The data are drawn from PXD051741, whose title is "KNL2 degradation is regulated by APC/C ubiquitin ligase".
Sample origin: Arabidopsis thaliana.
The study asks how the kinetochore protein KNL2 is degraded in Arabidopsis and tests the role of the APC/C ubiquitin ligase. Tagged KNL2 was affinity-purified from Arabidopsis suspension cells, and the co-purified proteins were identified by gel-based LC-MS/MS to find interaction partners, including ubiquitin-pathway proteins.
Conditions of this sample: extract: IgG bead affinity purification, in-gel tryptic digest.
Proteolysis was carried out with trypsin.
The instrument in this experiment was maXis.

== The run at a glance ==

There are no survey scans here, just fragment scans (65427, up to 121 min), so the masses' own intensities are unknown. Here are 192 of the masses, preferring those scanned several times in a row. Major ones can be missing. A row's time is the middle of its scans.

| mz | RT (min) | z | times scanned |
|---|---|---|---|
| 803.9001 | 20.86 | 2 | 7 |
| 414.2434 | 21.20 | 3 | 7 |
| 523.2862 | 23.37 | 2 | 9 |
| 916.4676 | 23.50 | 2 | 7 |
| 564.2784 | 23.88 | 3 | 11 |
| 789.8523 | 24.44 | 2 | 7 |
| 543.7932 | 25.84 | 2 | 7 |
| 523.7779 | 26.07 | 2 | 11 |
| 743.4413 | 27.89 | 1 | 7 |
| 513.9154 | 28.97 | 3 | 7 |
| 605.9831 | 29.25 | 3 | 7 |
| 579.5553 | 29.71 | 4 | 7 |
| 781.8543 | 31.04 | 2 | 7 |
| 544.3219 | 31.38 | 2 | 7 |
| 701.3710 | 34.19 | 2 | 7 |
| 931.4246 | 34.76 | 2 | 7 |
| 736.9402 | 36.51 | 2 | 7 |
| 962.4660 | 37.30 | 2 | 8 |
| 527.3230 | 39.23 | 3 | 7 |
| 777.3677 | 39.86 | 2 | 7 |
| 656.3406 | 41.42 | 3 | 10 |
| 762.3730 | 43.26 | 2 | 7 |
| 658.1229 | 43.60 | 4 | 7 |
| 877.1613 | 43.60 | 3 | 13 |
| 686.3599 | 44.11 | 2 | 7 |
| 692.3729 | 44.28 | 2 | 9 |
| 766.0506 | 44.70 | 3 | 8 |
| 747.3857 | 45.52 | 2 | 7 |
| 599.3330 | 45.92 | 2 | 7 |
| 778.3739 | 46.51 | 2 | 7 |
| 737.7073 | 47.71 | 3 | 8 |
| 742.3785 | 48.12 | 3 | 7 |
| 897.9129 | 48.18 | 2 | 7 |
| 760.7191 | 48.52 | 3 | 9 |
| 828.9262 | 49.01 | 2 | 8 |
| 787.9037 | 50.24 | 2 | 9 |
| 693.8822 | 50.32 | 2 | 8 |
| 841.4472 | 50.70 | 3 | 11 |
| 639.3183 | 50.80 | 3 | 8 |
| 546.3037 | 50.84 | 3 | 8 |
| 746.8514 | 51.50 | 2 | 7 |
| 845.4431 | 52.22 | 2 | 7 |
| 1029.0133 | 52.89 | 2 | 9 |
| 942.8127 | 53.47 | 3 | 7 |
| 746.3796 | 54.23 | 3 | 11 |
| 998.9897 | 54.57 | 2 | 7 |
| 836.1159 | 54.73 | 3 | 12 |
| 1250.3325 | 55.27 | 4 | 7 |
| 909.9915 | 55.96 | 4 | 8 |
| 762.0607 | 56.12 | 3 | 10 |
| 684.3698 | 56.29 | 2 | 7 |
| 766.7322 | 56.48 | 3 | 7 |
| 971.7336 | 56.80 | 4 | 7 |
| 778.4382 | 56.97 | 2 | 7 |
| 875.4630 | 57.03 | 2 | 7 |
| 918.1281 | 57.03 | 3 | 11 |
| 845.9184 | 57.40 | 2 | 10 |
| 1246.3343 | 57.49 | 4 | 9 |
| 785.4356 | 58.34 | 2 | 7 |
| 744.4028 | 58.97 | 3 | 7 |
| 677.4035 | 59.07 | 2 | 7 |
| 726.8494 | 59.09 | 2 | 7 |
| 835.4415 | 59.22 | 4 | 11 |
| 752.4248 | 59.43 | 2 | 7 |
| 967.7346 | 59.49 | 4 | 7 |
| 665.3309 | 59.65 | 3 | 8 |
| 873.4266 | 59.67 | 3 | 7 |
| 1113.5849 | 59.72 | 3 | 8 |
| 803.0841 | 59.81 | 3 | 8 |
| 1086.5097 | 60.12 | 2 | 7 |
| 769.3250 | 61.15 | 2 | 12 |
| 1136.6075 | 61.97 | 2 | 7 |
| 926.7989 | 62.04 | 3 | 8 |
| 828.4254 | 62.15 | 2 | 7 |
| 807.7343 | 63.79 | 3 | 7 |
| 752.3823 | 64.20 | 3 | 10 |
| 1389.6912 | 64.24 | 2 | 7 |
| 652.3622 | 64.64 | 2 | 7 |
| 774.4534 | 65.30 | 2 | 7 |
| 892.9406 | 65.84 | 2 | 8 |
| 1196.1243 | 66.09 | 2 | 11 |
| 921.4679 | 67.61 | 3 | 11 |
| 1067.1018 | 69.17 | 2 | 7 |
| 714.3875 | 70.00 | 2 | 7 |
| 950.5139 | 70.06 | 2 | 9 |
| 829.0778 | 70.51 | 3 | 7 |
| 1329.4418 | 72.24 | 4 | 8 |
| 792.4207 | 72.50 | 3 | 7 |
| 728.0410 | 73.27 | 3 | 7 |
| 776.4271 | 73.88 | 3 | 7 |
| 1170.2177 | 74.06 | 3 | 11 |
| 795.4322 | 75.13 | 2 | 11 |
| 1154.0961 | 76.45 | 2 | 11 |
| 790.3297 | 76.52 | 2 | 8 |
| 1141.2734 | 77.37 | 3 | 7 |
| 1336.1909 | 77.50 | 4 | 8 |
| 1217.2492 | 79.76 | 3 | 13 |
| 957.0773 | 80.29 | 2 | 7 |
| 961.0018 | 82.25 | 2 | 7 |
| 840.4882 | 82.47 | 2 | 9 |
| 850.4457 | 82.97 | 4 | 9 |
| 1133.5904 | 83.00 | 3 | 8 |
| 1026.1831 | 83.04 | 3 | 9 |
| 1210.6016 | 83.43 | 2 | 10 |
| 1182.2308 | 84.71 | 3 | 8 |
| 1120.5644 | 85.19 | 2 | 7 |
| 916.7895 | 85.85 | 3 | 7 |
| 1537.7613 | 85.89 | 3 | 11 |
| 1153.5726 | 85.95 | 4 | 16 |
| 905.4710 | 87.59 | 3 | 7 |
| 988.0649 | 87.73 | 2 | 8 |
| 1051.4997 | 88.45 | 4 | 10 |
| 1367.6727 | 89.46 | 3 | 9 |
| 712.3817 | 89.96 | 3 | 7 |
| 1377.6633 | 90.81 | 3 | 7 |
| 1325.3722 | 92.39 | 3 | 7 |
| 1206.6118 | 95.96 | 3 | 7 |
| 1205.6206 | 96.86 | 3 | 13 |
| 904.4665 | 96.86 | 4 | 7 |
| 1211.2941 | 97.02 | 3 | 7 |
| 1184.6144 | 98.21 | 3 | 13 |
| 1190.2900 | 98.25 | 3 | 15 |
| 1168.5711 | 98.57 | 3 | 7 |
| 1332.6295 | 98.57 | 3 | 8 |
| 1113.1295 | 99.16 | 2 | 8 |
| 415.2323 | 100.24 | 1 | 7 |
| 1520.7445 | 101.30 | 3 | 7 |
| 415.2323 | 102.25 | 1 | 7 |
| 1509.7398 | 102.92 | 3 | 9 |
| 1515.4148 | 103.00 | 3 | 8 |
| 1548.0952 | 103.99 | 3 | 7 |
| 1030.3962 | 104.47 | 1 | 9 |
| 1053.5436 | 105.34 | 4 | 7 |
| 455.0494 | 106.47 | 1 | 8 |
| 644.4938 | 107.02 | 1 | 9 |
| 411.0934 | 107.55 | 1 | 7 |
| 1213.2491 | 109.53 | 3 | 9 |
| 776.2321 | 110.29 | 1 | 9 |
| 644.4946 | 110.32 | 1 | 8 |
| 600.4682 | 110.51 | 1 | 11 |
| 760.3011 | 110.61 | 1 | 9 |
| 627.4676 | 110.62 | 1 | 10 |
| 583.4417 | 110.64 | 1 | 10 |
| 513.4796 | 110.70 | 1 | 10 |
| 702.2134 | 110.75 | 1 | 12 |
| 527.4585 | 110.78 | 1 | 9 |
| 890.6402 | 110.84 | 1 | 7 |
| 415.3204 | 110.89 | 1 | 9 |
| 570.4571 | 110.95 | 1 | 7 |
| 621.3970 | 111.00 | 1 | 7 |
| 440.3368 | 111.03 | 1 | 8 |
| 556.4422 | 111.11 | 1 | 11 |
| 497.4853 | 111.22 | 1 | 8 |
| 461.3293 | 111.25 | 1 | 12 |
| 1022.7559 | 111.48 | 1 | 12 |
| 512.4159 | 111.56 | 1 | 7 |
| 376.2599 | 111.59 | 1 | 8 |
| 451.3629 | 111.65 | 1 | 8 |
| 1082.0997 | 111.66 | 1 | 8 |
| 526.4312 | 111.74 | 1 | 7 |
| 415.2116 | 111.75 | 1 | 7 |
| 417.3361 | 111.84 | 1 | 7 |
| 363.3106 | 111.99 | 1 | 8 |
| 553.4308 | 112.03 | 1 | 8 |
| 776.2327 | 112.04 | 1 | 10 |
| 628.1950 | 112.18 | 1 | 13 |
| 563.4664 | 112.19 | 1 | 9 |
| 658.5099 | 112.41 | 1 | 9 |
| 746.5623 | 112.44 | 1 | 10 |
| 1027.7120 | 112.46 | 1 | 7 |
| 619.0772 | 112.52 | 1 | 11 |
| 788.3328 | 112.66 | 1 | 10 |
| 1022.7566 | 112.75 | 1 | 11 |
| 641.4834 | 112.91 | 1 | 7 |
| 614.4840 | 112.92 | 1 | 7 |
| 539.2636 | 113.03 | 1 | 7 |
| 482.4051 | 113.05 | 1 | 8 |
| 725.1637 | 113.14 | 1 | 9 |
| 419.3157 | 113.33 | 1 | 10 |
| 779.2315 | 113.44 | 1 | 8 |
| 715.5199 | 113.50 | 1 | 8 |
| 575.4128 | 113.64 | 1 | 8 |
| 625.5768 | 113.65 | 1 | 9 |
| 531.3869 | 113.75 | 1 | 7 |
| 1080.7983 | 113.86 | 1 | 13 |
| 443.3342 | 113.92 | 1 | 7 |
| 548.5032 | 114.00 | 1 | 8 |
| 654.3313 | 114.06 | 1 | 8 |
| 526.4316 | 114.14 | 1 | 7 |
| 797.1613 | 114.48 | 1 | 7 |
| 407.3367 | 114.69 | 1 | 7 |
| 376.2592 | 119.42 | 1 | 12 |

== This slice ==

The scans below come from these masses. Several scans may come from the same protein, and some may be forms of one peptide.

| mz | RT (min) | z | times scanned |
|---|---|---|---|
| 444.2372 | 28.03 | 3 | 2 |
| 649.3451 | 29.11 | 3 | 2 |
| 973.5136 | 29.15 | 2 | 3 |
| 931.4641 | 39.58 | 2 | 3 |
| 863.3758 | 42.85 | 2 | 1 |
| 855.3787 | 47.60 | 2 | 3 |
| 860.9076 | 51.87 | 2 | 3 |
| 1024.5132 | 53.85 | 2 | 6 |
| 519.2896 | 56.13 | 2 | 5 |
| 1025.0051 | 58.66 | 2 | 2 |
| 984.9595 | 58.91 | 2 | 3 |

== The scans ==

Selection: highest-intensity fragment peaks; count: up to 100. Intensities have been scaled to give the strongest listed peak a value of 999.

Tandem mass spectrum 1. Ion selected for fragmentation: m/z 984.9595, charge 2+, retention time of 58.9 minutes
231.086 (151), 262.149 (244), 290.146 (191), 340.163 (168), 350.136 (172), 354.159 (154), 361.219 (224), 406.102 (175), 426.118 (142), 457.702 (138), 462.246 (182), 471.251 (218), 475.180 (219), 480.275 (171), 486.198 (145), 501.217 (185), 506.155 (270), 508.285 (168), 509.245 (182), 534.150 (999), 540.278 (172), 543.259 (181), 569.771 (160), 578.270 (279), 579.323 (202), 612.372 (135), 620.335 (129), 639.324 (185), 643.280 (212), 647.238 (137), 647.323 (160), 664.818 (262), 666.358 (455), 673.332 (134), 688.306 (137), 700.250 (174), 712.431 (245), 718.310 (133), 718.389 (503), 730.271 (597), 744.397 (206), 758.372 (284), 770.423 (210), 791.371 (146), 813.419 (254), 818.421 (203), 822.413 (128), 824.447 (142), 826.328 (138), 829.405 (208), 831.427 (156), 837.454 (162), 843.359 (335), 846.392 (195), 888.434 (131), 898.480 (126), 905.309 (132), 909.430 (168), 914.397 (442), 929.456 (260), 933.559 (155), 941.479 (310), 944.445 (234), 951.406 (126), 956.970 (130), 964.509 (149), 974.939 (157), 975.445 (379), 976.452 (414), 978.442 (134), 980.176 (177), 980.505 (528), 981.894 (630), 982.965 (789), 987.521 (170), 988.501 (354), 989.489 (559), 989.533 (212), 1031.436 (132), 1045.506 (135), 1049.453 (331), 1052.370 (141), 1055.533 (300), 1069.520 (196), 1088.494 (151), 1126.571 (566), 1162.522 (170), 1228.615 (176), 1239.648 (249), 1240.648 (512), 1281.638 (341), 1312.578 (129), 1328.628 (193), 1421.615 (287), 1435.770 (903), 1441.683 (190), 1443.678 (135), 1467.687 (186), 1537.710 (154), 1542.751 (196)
Peptide: C[+57.0215]EDEPVLANQFSAFVSR (99%)
Identified fragments: 262.149 = y2+, 361.219 = y3+, 508.285 = y4+, 579.323 = y5+, 666.358 = y6+, 813.419 = y7+, 941.479 = y8+, 471.251 = y8++, 1055.533 = y9+, 1126.571 = y10+, 1239.648 = y11+, 620.335 = y11++, 1435.770 = y13+, 718.389 = y13++, 534.150 = b4+, 730.271 = b6+, 843.359 = b7+, 914.397 = b8+, 462.246 = y8-H2O++, 831.427 = y15-H2O++, 506.155 = a4+, 976.452 = parent-NH3++

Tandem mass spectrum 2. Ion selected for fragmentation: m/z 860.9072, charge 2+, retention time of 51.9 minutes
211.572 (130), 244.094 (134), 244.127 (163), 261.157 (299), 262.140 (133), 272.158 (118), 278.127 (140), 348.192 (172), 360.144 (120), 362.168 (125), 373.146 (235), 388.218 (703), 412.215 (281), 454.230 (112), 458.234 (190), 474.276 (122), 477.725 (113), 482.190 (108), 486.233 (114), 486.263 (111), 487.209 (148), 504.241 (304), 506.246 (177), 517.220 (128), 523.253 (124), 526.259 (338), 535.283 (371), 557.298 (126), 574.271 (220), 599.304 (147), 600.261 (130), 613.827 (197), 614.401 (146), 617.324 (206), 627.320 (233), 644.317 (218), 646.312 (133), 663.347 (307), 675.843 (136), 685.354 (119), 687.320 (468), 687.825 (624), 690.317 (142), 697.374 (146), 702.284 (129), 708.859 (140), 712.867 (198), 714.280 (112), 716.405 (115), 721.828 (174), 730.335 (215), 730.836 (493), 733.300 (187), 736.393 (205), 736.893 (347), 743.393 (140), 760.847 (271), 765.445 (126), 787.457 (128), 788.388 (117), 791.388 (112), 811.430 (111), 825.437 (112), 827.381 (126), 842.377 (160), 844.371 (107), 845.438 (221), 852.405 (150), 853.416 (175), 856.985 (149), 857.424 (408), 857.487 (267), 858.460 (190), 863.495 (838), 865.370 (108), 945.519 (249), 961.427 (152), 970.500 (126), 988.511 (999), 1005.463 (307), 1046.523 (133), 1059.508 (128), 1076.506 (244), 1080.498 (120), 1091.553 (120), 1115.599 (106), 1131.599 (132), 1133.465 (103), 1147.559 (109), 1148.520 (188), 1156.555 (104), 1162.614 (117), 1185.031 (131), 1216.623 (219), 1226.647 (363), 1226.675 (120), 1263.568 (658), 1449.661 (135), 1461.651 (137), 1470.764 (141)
Peptide: SLAWDC[+57.0215]PEVQFPSGK (90%)
Identified fragments: 388.218 = y4+, 535.283 = y5+, 663.347 = y6+, 988.511 = y9+, 1148.520 = y10+, 1263.568 = y11+, 1449.661 = y12+, 760.847 = y13++, 272.158 = b3+, 458.234 = b4+, 733.300 = b6+, 646.312 = y6-NH3+, 970.500 = y9-H2O+, 852.405 = parent-NH3++, 454.230 = internal-PEVQ, 486.233 = internal-LAWD

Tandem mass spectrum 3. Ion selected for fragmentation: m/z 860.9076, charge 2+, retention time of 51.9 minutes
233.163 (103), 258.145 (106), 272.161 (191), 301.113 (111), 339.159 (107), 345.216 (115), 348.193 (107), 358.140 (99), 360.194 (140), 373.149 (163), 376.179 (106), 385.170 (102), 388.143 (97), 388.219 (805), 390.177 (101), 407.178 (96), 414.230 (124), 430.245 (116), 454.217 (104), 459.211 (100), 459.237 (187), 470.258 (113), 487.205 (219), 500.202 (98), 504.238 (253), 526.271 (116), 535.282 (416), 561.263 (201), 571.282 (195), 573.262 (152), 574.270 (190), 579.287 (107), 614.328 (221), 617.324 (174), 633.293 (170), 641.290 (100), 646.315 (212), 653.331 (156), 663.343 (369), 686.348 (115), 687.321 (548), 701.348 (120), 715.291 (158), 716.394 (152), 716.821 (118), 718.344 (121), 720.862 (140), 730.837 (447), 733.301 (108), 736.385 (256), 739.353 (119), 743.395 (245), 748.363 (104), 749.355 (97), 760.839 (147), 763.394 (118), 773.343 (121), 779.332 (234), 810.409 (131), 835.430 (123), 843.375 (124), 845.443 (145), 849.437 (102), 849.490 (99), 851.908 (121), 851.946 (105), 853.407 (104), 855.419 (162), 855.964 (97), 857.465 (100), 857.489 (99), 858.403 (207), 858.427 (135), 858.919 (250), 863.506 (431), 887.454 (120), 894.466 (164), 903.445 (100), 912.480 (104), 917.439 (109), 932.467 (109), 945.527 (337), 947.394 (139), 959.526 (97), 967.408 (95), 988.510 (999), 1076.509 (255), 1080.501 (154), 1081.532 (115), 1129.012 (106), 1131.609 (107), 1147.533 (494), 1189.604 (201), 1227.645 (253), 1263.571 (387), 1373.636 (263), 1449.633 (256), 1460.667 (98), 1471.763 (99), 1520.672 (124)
Same precursor as scan 2 and at about the same time. Shared peaks include that scan's b6+, y4+, y5+, y6+, y9+, y11+, y12+ and y13++.
Peptide: SLAWDC[+57.0215]PEVQFPSGK (99%)
Identified fragments: 388.219 = y4+, 535.282 = y5+, 663.343 = y6+, 988.510 = y9+, 1263.571 = y11+, 1449.633 = y12+, 1520.672 = y13+, 760.839 = y13++, 272.161 = b3+, 573.262 = b5+, 733.301 = b6+, 646.315 = y6-NH3+, 716.821 = y12-NH3++, 715.291 = b6-H2O+, 851.908 = parent-H2O++, 373.149 = internal-AWD

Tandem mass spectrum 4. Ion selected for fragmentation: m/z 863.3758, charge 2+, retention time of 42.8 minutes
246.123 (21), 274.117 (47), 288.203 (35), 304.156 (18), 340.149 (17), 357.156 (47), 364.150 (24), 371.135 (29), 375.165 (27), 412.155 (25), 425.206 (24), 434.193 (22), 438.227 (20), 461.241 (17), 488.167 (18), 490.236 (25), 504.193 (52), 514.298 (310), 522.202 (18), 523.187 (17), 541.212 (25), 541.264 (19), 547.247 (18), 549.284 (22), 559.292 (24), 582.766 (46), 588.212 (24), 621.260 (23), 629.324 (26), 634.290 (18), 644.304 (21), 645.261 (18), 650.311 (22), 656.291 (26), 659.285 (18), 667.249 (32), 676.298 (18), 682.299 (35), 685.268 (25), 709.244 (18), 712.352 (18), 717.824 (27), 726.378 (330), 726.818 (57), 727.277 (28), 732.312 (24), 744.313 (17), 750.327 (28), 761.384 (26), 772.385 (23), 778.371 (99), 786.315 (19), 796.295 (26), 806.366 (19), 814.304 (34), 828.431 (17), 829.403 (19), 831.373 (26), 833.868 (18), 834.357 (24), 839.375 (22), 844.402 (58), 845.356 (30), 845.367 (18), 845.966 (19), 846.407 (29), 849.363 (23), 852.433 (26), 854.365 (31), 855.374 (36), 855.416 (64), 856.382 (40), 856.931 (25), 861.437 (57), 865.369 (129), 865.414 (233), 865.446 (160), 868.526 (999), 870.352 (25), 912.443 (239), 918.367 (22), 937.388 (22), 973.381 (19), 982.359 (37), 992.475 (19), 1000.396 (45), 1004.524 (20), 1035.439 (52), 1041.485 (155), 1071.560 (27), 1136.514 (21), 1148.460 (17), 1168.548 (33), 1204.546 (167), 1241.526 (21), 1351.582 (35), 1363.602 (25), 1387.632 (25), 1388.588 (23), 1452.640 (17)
Peptide: SWTM[+15.9949]YEGEPDPELR (99%)
Identified fragments: 288.203 = y2+, 514.298 = y4+, 629.324 = y5+, 726.378 = y6+, 855.416 = y7+, 912.443 = y8+, 1041.485 = y9+, 1204.546 = y10+, 1351.582 = y11+, 676.298 = y11++, 1452.640 = y12+, 726.818 = y12++, 274.117 = b2+, 375.165 = b3+, 522.202 = b4+, 685.268 = b5+, 814.304 = b6+, 357.156 = b3-H2O+, 504.193 = b4-H2O+, 667.249 = b5-H2O+, 796.295 = b6-H2O+, 982.359 = b8-H2O+, 1148.460 = b10-CH4SO+, 246.123 = a2+, 786.315 = a6+, 831.373 = parent-CH4SO++, 854.365 = parent-H2O++, 412.155 = internal-TM[+15.9949]Y

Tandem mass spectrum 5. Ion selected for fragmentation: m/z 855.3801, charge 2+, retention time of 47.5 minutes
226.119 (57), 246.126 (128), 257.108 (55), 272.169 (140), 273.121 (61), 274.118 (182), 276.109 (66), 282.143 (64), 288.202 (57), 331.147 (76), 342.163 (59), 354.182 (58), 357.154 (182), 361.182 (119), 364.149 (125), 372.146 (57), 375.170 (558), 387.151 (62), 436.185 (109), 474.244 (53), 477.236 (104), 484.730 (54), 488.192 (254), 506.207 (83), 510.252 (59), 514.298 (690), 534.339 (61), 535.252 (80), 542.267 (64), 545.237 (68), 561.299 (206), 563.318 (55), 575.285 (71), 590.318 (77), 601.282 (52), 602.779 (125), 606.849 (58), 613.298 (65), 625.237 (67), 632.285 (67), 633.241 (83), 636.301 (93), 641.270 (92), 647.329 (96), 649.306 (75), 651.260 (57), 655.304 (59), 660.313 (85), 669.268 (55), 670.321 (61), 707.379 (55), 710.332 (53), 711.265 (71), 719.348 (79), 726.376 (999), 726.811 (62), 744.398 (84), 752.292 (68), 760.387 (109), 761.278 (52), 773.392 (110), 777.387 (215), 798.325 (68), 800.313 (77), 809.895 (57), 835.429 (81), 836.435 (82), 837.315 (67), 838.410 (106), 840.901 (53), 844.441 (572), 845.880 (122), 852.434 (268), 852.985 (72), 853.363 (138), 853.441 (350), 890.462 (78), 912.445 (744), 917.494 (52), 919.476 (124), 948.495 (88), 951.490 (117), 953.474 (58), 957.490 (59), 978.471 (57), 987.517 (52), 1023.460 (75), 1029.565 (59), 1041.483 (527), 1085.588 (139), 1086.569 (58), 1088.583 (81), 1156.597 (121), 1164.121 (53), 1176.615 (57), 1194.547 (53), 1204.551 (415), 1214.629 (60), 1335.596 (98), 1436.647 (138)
Compared with scan 4, the neutral mass is about 15.99 Da lighter. The peaks in common include scan 4's b2+, b3+, y2+, y4+, y6+, y8+, y9+ and y10+. Shifted by that mass: scan 4's b4+ to 506.207, b5+ to 669.268, b6+ to 798.325, y11+ to 1335.596, y12+ to 1436.647.
Peptide: SWTMYEGEPDPELR (99%)
Identified fragments: 288.202 = y2+, 514.298 = y4+, 726.376 = y6+, 912.445 = y8+, 1041.483 = y9+, 1204.551 = y10+, 602.779 = y10++, 1335.596 = y11+, 1436.647 = y12+, 274.118 = b2+, 375.170 = b3+, 506.207 = b4+, 669.268 = b5+, 798.325 = b6+, 838.410 = y7-NH3+, 1023.460 = y9-H2O+, 357.154 = b3-H2O+, 488.192 = b4-H2O+, 651.260 = b5-H2O+, 837.315 = b7-H2O+, 246.126 = a2+

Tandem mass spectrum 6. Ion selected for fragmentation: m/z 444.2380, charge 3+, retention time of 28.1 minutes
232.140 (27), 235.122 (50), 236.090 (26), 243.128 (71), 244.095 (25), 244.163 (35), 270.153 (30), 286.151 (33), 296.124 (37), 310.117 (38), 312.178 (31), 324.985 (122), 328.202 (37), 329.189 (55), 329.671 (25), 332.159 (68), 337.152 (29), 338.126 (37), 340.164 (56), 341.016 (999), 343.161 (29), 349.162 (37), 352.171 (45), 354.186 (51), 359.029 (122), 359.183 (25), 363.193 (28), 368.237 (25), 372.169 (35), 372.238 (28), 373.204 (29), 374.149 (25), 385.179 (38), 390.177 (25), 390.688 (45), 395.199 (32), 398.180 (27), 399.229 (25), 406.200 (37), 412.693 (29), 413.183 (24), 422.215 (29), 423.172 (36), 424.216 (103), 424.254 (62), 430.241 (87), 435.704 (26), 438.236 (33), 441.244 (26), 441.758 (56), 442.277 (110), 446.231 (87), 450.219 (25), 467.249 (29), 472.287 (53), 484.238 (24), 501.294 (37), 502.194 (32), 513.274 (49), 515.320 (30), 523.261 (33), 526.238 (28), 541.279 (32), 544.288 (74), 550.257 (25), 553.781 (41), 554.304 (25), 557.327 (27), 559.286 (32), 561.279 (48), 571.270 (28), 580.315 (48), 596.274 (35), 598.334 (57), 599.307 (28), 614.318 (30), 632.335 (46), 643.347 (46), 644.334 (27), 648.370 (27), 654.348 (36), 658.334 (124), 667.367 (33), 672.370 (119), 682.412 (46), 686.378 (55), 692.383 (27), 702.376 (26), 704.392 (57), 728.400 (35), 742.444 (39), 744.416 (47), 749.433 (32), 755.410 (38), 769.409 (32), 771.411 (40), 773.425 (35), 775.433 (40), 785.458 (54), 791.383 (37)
Peptide: no peptide assigned

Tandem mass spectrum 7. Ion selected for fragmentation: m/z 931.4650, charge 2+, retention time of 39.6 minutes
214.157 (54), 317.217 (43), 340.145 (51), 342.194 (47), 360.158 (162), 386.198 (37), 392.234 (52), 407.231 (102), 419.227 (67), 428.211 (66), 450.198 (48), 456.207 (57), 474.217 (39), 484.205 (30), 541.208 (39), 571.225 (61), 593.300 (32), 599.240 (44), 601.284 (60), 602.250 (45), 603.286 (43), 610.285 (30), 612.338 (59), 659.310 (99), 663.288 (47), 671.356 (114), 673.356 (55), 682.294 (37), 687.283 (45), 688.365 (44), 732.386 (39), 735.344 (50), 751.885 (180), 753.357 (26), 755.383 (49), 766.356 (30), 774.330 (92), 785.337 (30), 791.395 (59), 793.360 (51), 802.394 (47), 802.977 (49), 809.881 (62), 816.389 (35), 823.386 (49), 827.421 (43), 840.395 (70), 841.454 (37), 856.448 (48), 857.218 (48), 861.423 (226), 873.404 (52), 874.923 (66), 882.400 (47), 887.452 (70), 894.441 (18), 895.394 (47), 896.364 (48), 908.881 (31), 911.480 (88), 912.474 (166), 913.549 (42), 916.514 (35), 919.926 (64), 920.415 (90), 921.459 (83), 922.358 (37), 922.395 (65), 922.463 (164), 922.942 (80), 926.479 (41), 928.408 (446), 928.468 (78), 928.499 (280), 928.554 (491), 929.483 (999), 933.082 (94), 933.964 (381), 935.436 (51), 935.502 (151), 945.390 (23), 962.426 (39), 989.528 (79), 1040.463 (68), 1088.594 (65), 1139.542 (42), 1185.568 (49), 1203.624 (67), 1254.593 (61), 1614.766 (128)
Peptide: IMDIGEDVKPLNSSDTK (90%)
Identified fragments: 861.423 = y8+, 989.528 = y9+, 1088.594 = y10+, 1203.624 = y11+, 751.885 = y14++, 874.923 = y16++, 360.158 = b3+, 659.310 = b6+, 774.330 = b7+, 873.404 = b8+, 1614.766 = b15+, 922.463 = parent-H2O++, 922.942 = parent-NH3++

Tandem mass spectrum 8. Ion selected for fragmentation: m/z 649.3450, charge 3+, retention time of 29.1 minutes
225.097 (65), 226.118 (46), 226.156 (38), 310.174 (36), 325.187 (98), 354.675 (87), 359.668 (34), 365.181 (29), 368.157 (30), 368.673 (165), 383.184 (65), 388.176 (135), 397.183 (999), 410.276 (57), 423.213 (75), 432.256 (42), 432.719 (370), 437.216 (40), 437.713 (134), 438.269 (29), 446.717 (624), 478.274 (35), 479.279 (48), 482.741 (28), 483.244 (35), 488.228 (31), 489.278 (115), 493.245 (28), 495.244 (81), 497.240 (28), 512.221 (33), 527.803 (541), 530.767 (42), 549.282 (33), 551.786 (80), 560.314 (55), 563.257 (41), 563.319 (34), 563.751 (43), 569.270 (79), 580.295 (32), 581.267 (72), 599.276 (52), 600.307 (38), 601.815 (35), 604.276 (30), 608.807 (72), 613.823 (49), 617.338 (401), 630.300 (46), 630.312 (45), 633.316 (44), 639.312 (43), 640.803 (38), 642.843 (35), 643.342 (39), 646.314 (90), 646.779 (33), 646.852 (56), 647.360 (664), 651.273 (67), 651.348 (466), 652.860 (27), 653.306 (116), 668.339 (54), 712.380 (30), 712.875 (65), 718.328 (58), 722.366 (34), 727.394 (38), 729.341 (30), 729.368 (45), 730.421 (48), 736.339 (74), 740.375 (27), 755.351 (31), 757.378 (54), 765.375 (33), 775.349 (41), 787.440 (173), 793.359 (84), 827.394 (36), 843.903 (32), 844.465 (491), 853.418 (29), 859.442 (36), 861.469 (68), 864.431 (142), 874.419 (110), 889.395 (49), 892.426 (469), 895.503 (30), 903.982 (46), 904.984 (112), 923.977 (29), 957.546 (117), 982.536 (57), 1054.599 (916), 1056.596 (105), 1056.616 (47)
Peptide: HSVTSSHGVPLGGIGAGSIGR (99%)
Identified fragments: 432.256 = y4+, 489.278 = y5+, 560.314 = y6+, 617.338 = y7+, 730.421 = y8+, 787.440 = y9+, 844.465 = y10+, 957.546 = y11+, 479.279 = y11++, 1054.599 = y12+, 527.803 = y12++, 861.469 = y19++, 904.984 = y20++, 225.097 = b2+, 599.276 = b6+, 736.339 = b7+, 368.673 = b7++, 793.359 = b8+, 397.183 = b8++, 892.426 = b9+, 446.717 = b9++, 495.244 = b10++, 551.786 = b11++, 580.295 = b12++, 608.807 = b13++, 600.307 = y7-NH3+, 581.267 = b6-H2O+, 718.328 = b7-H2O+, 359.668 = b7-H2O++, 775.349 = b8-H2O+, 388.176 = b8-H2O++, 874.419 = b9-H2O+, 437.713 = b9-H2O++, 864.431 = a9+, 643.342 = parent-H2O+++, 325.187 = internal-PLGG, 438.269 = internal-PLGGI

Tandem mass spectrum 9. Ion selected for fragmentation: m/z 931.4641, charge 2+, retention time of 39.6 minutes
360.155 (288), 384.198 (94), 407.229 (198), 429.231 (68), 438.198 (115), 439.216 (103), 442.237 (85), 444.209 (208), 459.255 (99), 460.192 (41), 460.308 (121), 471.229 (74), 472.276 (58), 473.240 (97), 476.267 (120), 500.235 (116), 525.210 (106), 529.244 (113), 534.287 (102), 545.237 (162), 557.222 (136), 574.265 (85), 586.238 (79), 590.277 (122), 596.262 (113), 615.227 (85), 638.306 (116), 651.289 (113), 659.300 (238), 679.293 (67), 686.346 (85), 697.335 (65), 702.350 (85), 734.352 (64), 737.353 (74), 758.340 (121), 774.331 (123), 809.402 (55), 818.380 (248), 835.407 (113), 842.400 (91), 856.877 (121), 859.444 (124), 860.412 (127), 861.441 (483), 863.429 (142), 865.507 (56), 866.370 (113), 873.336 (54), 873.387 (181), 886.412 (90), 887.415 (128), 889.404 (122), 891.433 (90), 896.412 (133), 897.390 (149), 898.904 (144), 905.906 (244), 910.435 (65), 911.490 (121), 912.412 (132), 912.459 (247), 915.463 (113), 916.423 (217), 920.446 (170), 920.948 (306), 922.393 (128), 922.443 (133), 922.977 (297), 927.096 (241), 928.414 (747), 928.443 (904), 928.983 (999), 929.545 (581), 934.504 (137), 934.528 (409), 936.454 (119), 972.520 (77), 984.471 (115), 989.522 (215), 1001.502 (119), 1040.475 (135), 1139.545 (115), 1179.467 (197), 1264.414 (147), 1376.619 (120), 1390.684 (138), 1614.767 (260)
Same precursor as scan 7 and at about the same time. Shared peaks include that scan's b3+, b6+, b7+, b8+, b15+, y8+ and y9+.
Peptide: IMDIGEDVKPLNSSDTK (99%)
Identified fragments: 651.289 = y6+, 861.441 = y8+, 989.522 = y9+, 809.402 = y15++, 360.155 = b3+, 473.240 = b4+, 659.300 = b6+, 774.331 = b7+, 873.387 = b8+, 1001.502 = b9+, 1614.767 = b15+, 686.346 = y13-H2O++, 984.471 = b9-NH3+, 922.443 = parent-H2O++

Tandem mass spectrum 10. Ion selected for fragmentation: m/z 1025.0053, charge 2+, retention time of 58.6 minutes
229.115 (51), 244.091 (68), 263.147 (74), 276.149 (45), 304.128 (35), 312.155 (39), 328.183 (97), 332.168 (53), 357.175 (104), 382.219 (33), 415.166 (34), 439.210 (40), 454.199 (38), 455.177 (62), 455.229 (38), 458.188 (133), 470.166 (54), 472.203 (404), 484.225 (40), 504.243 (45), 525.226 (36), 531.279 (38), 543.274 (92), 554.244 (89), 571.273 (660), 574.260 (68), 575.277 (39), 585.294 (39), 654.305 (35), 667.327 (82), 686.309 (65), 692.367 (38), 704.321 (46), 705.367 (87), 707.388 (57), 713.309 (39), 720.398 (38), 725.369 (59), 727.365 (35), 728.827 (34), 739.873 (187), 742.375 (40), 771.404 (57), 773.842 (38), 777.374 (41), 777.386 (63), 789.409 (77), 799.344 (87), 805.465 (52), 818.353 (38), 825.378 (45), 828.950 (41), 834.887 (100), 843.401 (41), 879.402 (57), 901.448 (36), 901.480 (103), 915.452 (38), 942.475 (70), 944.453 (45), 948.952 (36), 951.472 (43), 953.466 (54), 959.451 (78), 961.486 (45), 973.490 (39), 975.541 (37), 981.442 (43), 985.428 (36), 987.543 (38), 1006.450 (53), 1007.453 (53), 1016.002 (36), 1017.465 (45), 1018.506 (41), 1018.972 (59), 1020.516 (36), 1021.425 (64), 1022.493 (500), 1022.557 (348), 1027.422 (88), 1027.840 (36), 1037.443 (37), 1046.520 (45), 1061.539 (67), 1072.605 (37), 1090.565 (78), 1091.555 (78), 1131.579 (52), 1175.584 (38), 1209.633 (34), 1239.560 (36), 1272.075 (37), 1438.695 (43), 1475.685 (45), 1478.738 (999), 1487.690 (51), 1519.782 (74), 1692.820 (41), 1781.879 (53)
Peptide: NEIDVPYQN[+0.9840]DTAISVLEK (55%)
Identified fragments: 975.541 = y9+, 1090.565 = y10+, 1478.738 = y13+, 739.873 = y13++, 789.409 = y14++, 1692.820 = y15+, 244.091 = b2+, 357.175 = b3+, 472.203 = b4+, 571.273 = b5+, 959.451 = b8+, 454.199 = b4-H2O+, 455.177 = b4-NH3+, 554.244 = b5-NH3+, 543.274 = a5+, 1016.002 = parent-H2O++, 312.155 = internal-DVP

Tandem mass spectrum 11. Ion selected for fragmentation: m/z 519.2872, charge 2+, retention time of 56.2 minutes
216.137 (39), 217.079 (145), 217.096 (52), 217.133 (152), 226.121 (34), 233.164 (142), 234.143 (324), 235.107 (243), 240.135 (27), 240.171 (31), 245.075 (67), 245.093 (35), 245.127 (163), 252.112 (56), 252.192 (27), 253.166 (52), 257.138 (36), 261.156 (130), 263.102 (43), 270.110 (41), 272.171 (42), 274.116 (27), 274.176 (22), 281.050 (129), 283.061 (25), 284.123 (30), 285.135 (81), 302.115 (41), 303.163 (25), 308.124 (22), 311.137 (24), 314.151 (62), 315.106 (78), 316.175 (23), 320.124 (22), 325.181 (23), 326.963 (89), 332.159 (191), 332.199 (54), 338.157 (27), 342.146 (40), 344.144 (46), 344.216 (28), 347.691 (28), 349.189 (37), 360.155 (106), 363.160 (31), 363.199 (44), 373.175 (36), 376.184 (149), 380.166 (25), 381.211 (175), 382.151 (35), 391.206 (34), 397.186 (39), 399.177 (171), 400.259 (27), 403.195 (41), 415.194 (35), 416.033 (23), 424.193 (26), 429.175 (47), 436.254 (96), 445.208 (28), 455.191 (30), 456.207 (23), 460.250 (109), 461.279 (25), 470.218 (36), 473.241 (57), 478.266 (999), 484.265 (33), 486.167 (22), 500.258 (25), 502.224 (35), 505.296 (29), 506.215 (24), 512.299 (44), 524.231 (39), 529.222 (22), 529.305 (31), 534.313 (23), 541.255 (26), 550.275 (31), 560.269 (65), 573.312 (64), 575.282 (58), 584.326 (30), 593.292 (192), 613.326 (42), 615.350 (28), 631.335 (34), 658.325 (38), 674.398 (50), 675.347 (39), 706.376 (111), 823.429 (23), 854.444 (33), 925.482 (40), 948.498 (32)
Peptide: LAFIDPFSK (99%)
Identified fragments: 234.143 = y2+, 381.211 = y3+, 478.266 = y4+, 593.292 = y5+, 706.376 = y6+, 332.199 = b3+, 216.137 = y2-H2O+, 363.199 = y3-H2O+, 460.250 = y4-H2O+, 575.282 = y5-H2O+, 314.151 = internal-PFS-H2O, 332.159 = internal-PFS, 360.155 = internal-DPF, 376.184 = internal-FID, 473.241 = internal-FIDP

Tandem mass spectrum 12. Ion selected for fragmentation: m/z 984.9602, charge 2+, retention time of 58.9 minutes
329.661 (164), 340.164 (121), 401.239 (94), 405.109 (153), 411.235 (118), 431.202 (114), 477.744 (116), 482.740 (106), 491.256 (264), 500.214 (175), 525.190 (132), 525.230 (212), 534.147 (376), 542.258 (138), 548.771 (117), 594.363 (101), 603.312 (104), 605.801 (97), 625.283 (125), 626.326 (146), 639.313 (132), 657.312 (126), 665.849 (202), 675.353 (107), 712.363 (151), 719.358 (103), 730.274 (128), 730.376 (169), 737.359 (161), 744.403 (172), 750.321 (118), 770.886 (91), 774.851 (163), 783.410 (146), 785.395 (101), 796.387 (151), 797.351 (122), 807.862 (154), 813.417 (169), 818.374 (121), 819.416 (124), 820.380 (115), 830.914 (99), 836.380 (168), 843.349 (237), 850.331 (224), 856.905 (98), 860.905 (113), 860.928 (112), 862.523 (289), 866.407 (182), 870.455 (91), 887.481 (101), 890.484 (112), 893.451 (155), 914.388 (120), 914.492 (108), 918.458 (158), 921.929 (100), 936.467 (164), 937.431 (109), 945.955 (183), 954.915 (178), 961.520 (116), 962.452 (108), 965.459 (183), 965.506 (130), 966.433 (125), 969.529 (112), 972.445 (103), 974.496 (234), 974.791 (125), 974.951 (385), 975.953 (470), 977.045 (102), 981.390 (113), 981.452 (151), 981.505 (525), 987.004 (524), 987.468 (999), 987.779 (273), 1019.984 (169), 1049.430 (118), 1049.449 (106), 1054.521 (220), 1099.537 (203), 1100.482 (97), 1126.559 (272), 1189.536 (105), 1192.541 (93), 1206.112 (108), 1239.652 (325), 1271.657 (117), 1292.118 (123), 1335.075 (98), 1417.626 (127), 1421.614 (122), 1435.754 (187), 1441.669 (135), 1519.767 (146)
The same precursor as scan 1 and at about the same time. The peaks in common include scan 1's b4+, b6+, b7+, b8+, y7+, y10+, y11+ and y13+.
Peptide: C[+57.0215]EDEPVLANQFSAFVSR (90%)
Identified fragments: 813.417 = y7+, 1126.559 = y10+, 1239.652 = y11+, 1435.754 = y13+, 405.109 = b3+, 534.147 = b4+, 730.274 = b6+, 843.349 = b7+, 914.388 = b8+, 491.256 = y4-NH3+, 796.387 = y7-NH3+, 975.953 = parent-H2O++

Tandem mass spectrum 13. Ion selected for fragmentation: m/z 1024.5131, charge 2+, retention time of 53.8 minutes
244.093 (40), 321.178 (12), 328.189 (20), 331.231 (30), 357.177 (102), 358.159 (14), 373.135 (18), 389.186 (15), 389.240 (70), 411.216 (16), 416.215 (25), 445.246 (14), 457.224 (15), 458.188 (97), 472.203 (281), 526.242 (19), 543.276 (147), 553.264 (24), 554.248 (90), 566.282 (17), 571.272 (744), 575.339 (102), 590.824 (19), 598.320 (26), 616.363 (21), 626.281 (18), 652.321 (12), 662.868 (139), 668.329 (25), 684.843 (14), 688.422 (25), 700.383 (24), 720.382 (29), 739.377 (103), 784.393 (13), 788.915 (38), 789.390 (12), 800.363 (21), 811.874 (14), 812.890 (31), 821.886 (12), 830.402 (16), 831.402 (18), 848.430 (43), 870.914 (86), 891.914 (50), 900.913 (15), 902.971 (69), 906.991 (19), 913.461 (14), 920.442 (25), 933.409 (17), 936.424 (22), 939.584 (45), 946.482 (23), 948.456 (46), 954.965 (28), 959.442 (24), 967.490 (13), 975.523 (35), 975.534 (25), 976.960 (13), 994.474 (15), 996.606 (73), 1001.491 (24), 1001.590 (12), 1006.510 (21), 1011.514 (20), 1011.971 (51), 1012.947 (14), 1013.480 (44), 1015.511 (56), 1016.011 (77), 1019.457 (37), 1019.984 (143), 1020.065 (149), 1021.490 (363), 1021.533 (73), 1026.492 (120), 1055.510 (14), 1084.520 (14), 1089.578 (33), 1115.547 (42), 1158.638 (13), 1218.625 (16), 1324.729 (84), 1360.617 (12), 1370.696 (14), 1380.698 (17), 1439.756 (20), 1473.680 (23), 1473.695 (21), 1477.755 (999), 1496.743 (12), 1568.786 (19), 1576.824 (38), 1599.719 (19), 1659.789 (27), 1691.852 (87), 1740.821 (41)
Peptide: NEIDVPYQNDTAISVLEK (99%)
Identified fragments: 389.240 = y3+, 575.339 = y5+, 688.422 = y6+, 975.534 = y9+, 1089.578 = y10+, 1380.698 = y12+, 1477.755 = y13+, 739.377 = y13++, 1576.824 = y14+, 788.915 = y14++, 1691.852 = y15+, 902.971 = y16++, 967.490 = y17++, 244.093 = b2+, 357.177 = b3+, 472.203 = b4+, 571.272 = b5+, 668.329 = b6+, 959.442 = b8+, 1360.617 = b12+, 1473.680 = b13+, 1659.789 = b15+, 553.264 = b5-H2O+, 554.248 = b5-NH3+, 543.276 = a5+, 1015.511 = parent-H2O++, 1016.011 = parent-NH3++, 328.189 = internal-IDV, 358.159 = internal-EID

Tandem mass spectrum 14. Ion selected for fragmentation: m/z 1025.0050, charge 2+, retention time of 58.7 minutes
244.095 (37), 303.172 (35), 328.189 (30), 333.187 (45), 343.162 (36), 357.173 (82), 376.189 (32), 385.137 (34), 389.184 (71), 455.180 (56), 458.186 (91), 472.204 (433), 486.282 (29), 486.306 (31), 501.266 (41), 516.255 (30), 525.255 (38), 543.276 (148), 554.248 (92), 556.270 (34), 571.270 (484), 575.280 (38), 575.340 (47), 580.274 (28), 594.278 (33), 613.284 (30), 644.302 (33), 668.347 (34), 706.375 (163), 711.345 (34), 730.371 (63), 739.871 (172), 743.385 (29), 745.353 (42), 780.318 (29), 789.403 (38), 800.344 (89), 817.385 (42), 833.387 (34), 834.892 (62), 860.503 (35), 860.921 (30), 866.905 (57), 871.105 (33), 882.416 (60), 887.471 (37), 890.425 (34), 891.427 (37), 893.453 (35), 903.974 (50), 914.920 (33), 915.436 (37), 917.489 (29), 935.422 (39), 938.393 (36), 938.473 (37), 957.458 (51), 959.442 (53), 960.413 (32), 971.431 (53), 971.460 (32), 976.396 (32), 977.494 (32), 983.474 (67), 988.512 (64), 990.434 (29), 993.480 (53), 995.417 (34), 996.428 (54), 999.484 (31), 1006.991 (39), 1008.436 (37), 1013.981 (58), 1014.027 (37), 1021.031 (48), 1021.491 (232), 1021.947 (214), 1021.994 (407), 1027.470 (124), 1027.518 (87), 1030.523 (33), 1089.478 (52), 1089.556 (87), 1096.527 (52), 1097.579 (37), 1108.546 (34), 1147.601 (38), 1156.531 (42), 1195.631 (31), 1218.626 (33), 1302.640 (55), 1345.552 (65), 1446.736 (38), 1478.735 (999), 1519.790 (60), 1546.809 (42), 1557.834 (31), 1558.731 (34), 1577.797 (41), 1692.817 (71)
Compared with scan 13, the neutral mass is about 0.98 Da heavier. Shared peaks include that scan's b2+, b3+, b4+, b5+, b8+ and y5+. Shifted by that mass, divided by the ion's charge: scan 13's y13+ to 1478.735, y13++ to 739.871, y14+ to 1577.797, y14++ to 789.403, y15+ to 1692.817.
Peptide: NEIDVPYQN[+0.9840]DTAISVLEK (60%) or NEIDVPYQ[+0.9840]NDTAISVLEK (20%)
Too few site-determining ions to place the modification firmly.
Identified fragments, taking the likeliest candidate: 575.340 = y5+, 860.503 = y8+, 1218.626 = y11+, 1478.735 = y13+, 739.871 = y13++, 1577.797 = y14+, 789.403 = y14++, 1692.817 = y15+, 244.095 = b2+, 357.173 = b3+, 472.204 = b4+, 571.270 = b5+, 959.442 = b8+, 455.180 = b4-NH3+, 554.248 = b5-NH3+, 543.276 = a5+

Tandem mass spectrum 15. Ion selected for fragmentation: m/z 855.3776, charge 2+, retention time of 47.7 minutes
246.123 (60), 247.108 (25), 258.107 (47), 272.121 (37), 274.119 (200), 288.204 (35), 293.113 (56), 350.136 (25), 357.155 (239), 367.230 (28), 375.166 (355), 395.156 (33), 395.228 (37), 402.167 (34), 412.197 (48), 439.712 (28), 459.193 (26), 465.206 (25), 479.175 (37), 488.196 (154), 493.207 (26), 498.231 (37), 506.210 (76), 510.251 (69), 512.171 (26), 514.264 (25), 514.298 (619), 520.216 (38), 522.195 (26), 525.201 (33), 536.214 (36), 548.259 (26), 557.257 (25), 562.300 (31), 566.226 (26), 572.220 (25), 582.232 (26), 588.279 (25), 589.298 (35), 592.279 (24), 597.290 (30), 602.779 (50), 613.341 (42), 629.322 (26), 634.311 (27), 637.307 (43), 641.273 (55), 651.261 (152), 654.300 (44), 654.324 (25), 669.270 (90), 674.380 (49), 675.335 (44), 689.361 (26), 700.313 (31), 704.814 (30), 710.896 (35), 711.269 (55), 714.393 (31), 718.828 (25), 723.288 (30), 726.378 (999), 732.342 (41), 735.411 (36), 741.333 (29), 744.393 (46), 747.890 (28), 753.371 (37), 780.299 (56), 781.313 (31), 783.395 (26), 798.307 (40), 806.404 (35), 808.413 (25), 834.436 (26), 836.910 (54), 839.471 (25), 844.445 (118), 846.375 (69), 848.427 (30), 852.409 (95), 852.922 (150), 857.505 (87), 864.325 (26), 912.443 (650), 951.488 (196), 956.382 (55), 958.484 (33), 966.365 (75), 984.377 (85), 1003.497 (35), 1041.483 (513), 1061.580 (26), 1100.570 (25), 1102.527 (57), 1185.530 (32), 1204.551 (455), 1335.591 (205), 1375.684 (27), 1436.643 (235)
The same precursor as scan 5 and at about the same time. The peaks in common include scan 5's y4+, y6+, y8+, y9+, y10+, y10++, y11+ and y12+.
Peptide: SWTMYEGEPDPELR (99%)
Identified fragments: 288.204 = y2+, 514.298 = y4+, 629.322 = y5+, 726.378 = y6+, 912.443 = y8+, 1041.483 = y9+, 1204.551 = y10+, 602.779 = y10++, 1335.591 = y11+, 1436.643 = y12+, 718.828 = y12++, 274.119 = b2+, 375.166 = b3+, 506.210 = b4+, 669.270 = b5+, 798.307 = b6+, 984.377 = b8+, 357.155 = b3-H2O+, 488.196 = b4-H2O+, 651.261 = b5-H2O+, 780.299 = b6-H2O+, 966.365 = b8-H2O+, 246.123 = a2+, 641.273 = a5+, 956.382 = a8+, 846.375 = parent-H2O++, 293.113 = internal-YE, 350.136 = internal-YEG, 479.175 = internal-YEGE, 525.201 = internal-TMYE

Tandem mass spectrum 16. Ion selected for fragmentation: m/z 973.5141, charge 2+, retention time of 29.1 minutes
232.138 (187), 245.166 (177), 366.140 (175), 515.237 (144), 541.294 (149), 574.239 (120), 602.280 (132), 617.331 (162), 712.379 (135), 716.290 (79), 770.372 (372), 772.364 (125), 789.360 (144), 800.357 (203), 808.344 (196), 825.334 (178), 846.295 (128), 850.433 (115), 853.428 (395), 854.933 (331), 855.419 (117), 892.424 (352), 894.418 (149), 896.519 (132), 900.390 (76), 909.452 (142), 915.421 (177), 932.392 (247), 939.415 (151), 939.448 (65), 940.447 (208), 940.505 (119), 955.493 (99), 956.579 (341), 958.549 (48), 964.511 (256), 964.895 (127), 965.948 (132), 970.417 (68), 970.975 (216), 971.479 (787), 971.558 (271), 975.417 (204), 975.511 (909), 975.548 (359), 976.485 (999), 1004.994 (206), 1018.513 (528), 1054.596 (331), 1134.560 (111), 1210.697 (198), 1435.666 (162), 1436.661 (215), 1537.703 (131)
Same neutral mass as scan 8, at another charge and at about the same time. Shared peaks include that scan's b9+, y7+ and y12+.
Peptide: HSVTSSHGVPLGGIGAGSIGR (60%)
Identified fragments: 232.138 = y2+, 617.331 = y7+, 1054.596 = y12+, 1210.697 = y14+, 892.424 = b9+, 940.505 = y11-NH3+, 971.479 = b10-H2O+, 964.511 = parent-H2O++

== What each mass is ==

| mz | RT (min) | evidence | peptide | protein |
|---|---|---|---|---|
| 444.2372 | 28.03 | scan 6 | unknown | - |
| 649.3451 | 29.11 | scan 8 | HSVTSSHGVPLGGIGAGSIGR | a variant or close relative of Non-lysosomal glucosylceramidase (A0A5S9YEW5) |
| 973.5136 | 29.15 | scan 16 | HSVTSSHGVPLGGIGAGSIGR (uncertain) | a variant or close relative of Non-lysosomal glucosylceramidase (A0A5S9YEW5), if the peptide is right |
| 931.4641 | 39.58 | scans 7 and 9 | IMDIGEDVKPLNSSDTK | Non-lysosomal glucosylceramidase (A0A5S9YEW5) |
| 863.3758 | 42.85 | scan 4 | SWTM[+15.9949]YEGEPDPELR | Non-lysosomal glucosylceramidase (A0A5S9YEW5) |
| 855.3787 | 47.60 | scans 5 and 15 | SWTMYEGEPDPELR | Non-lysosomal glucosylceramidase (A0A5S9YEW5) |
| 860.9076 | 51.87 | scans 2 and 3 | SLAWDC[+57.0215]PEVQFPSGK | Non-lysosomal glucosylceramidase (A0A5S9YEW5) |
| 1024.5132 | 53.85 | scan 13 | NEIDVPYQNDTAISVLEK | Non-lysosomal glucosylceramidase (A0A5S9YEW5) |
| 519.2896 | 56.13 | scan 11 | LAFIDPFSK | Non-lysosomal glucosylceramidase (A0A5S9YEW5) |
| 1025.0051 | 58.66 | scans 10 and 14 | NEIDVPYQN[+0.9840]DTAISVLEK (site uncertain) | Non-lysosomal glucosylceramidase (A0A5S9YEW5) |
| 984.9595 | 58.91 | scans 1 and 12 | C[+57.0215]EDEPVLANQFSAFVSR | Non-lysosomal glucosylceramidase (A0A5S9YEW5) |

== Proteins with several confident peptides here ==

- Scans 1, 2, 3, 4, 5, 7, 8, 9, 11, 12, 13, 14 and 15: 7 peptides of Non-lysosomal glucosylceramidase (C24_LOCUS25065, A0A5S9YEW5) or of its close relatives. Scans 10 and 16 may belong here too.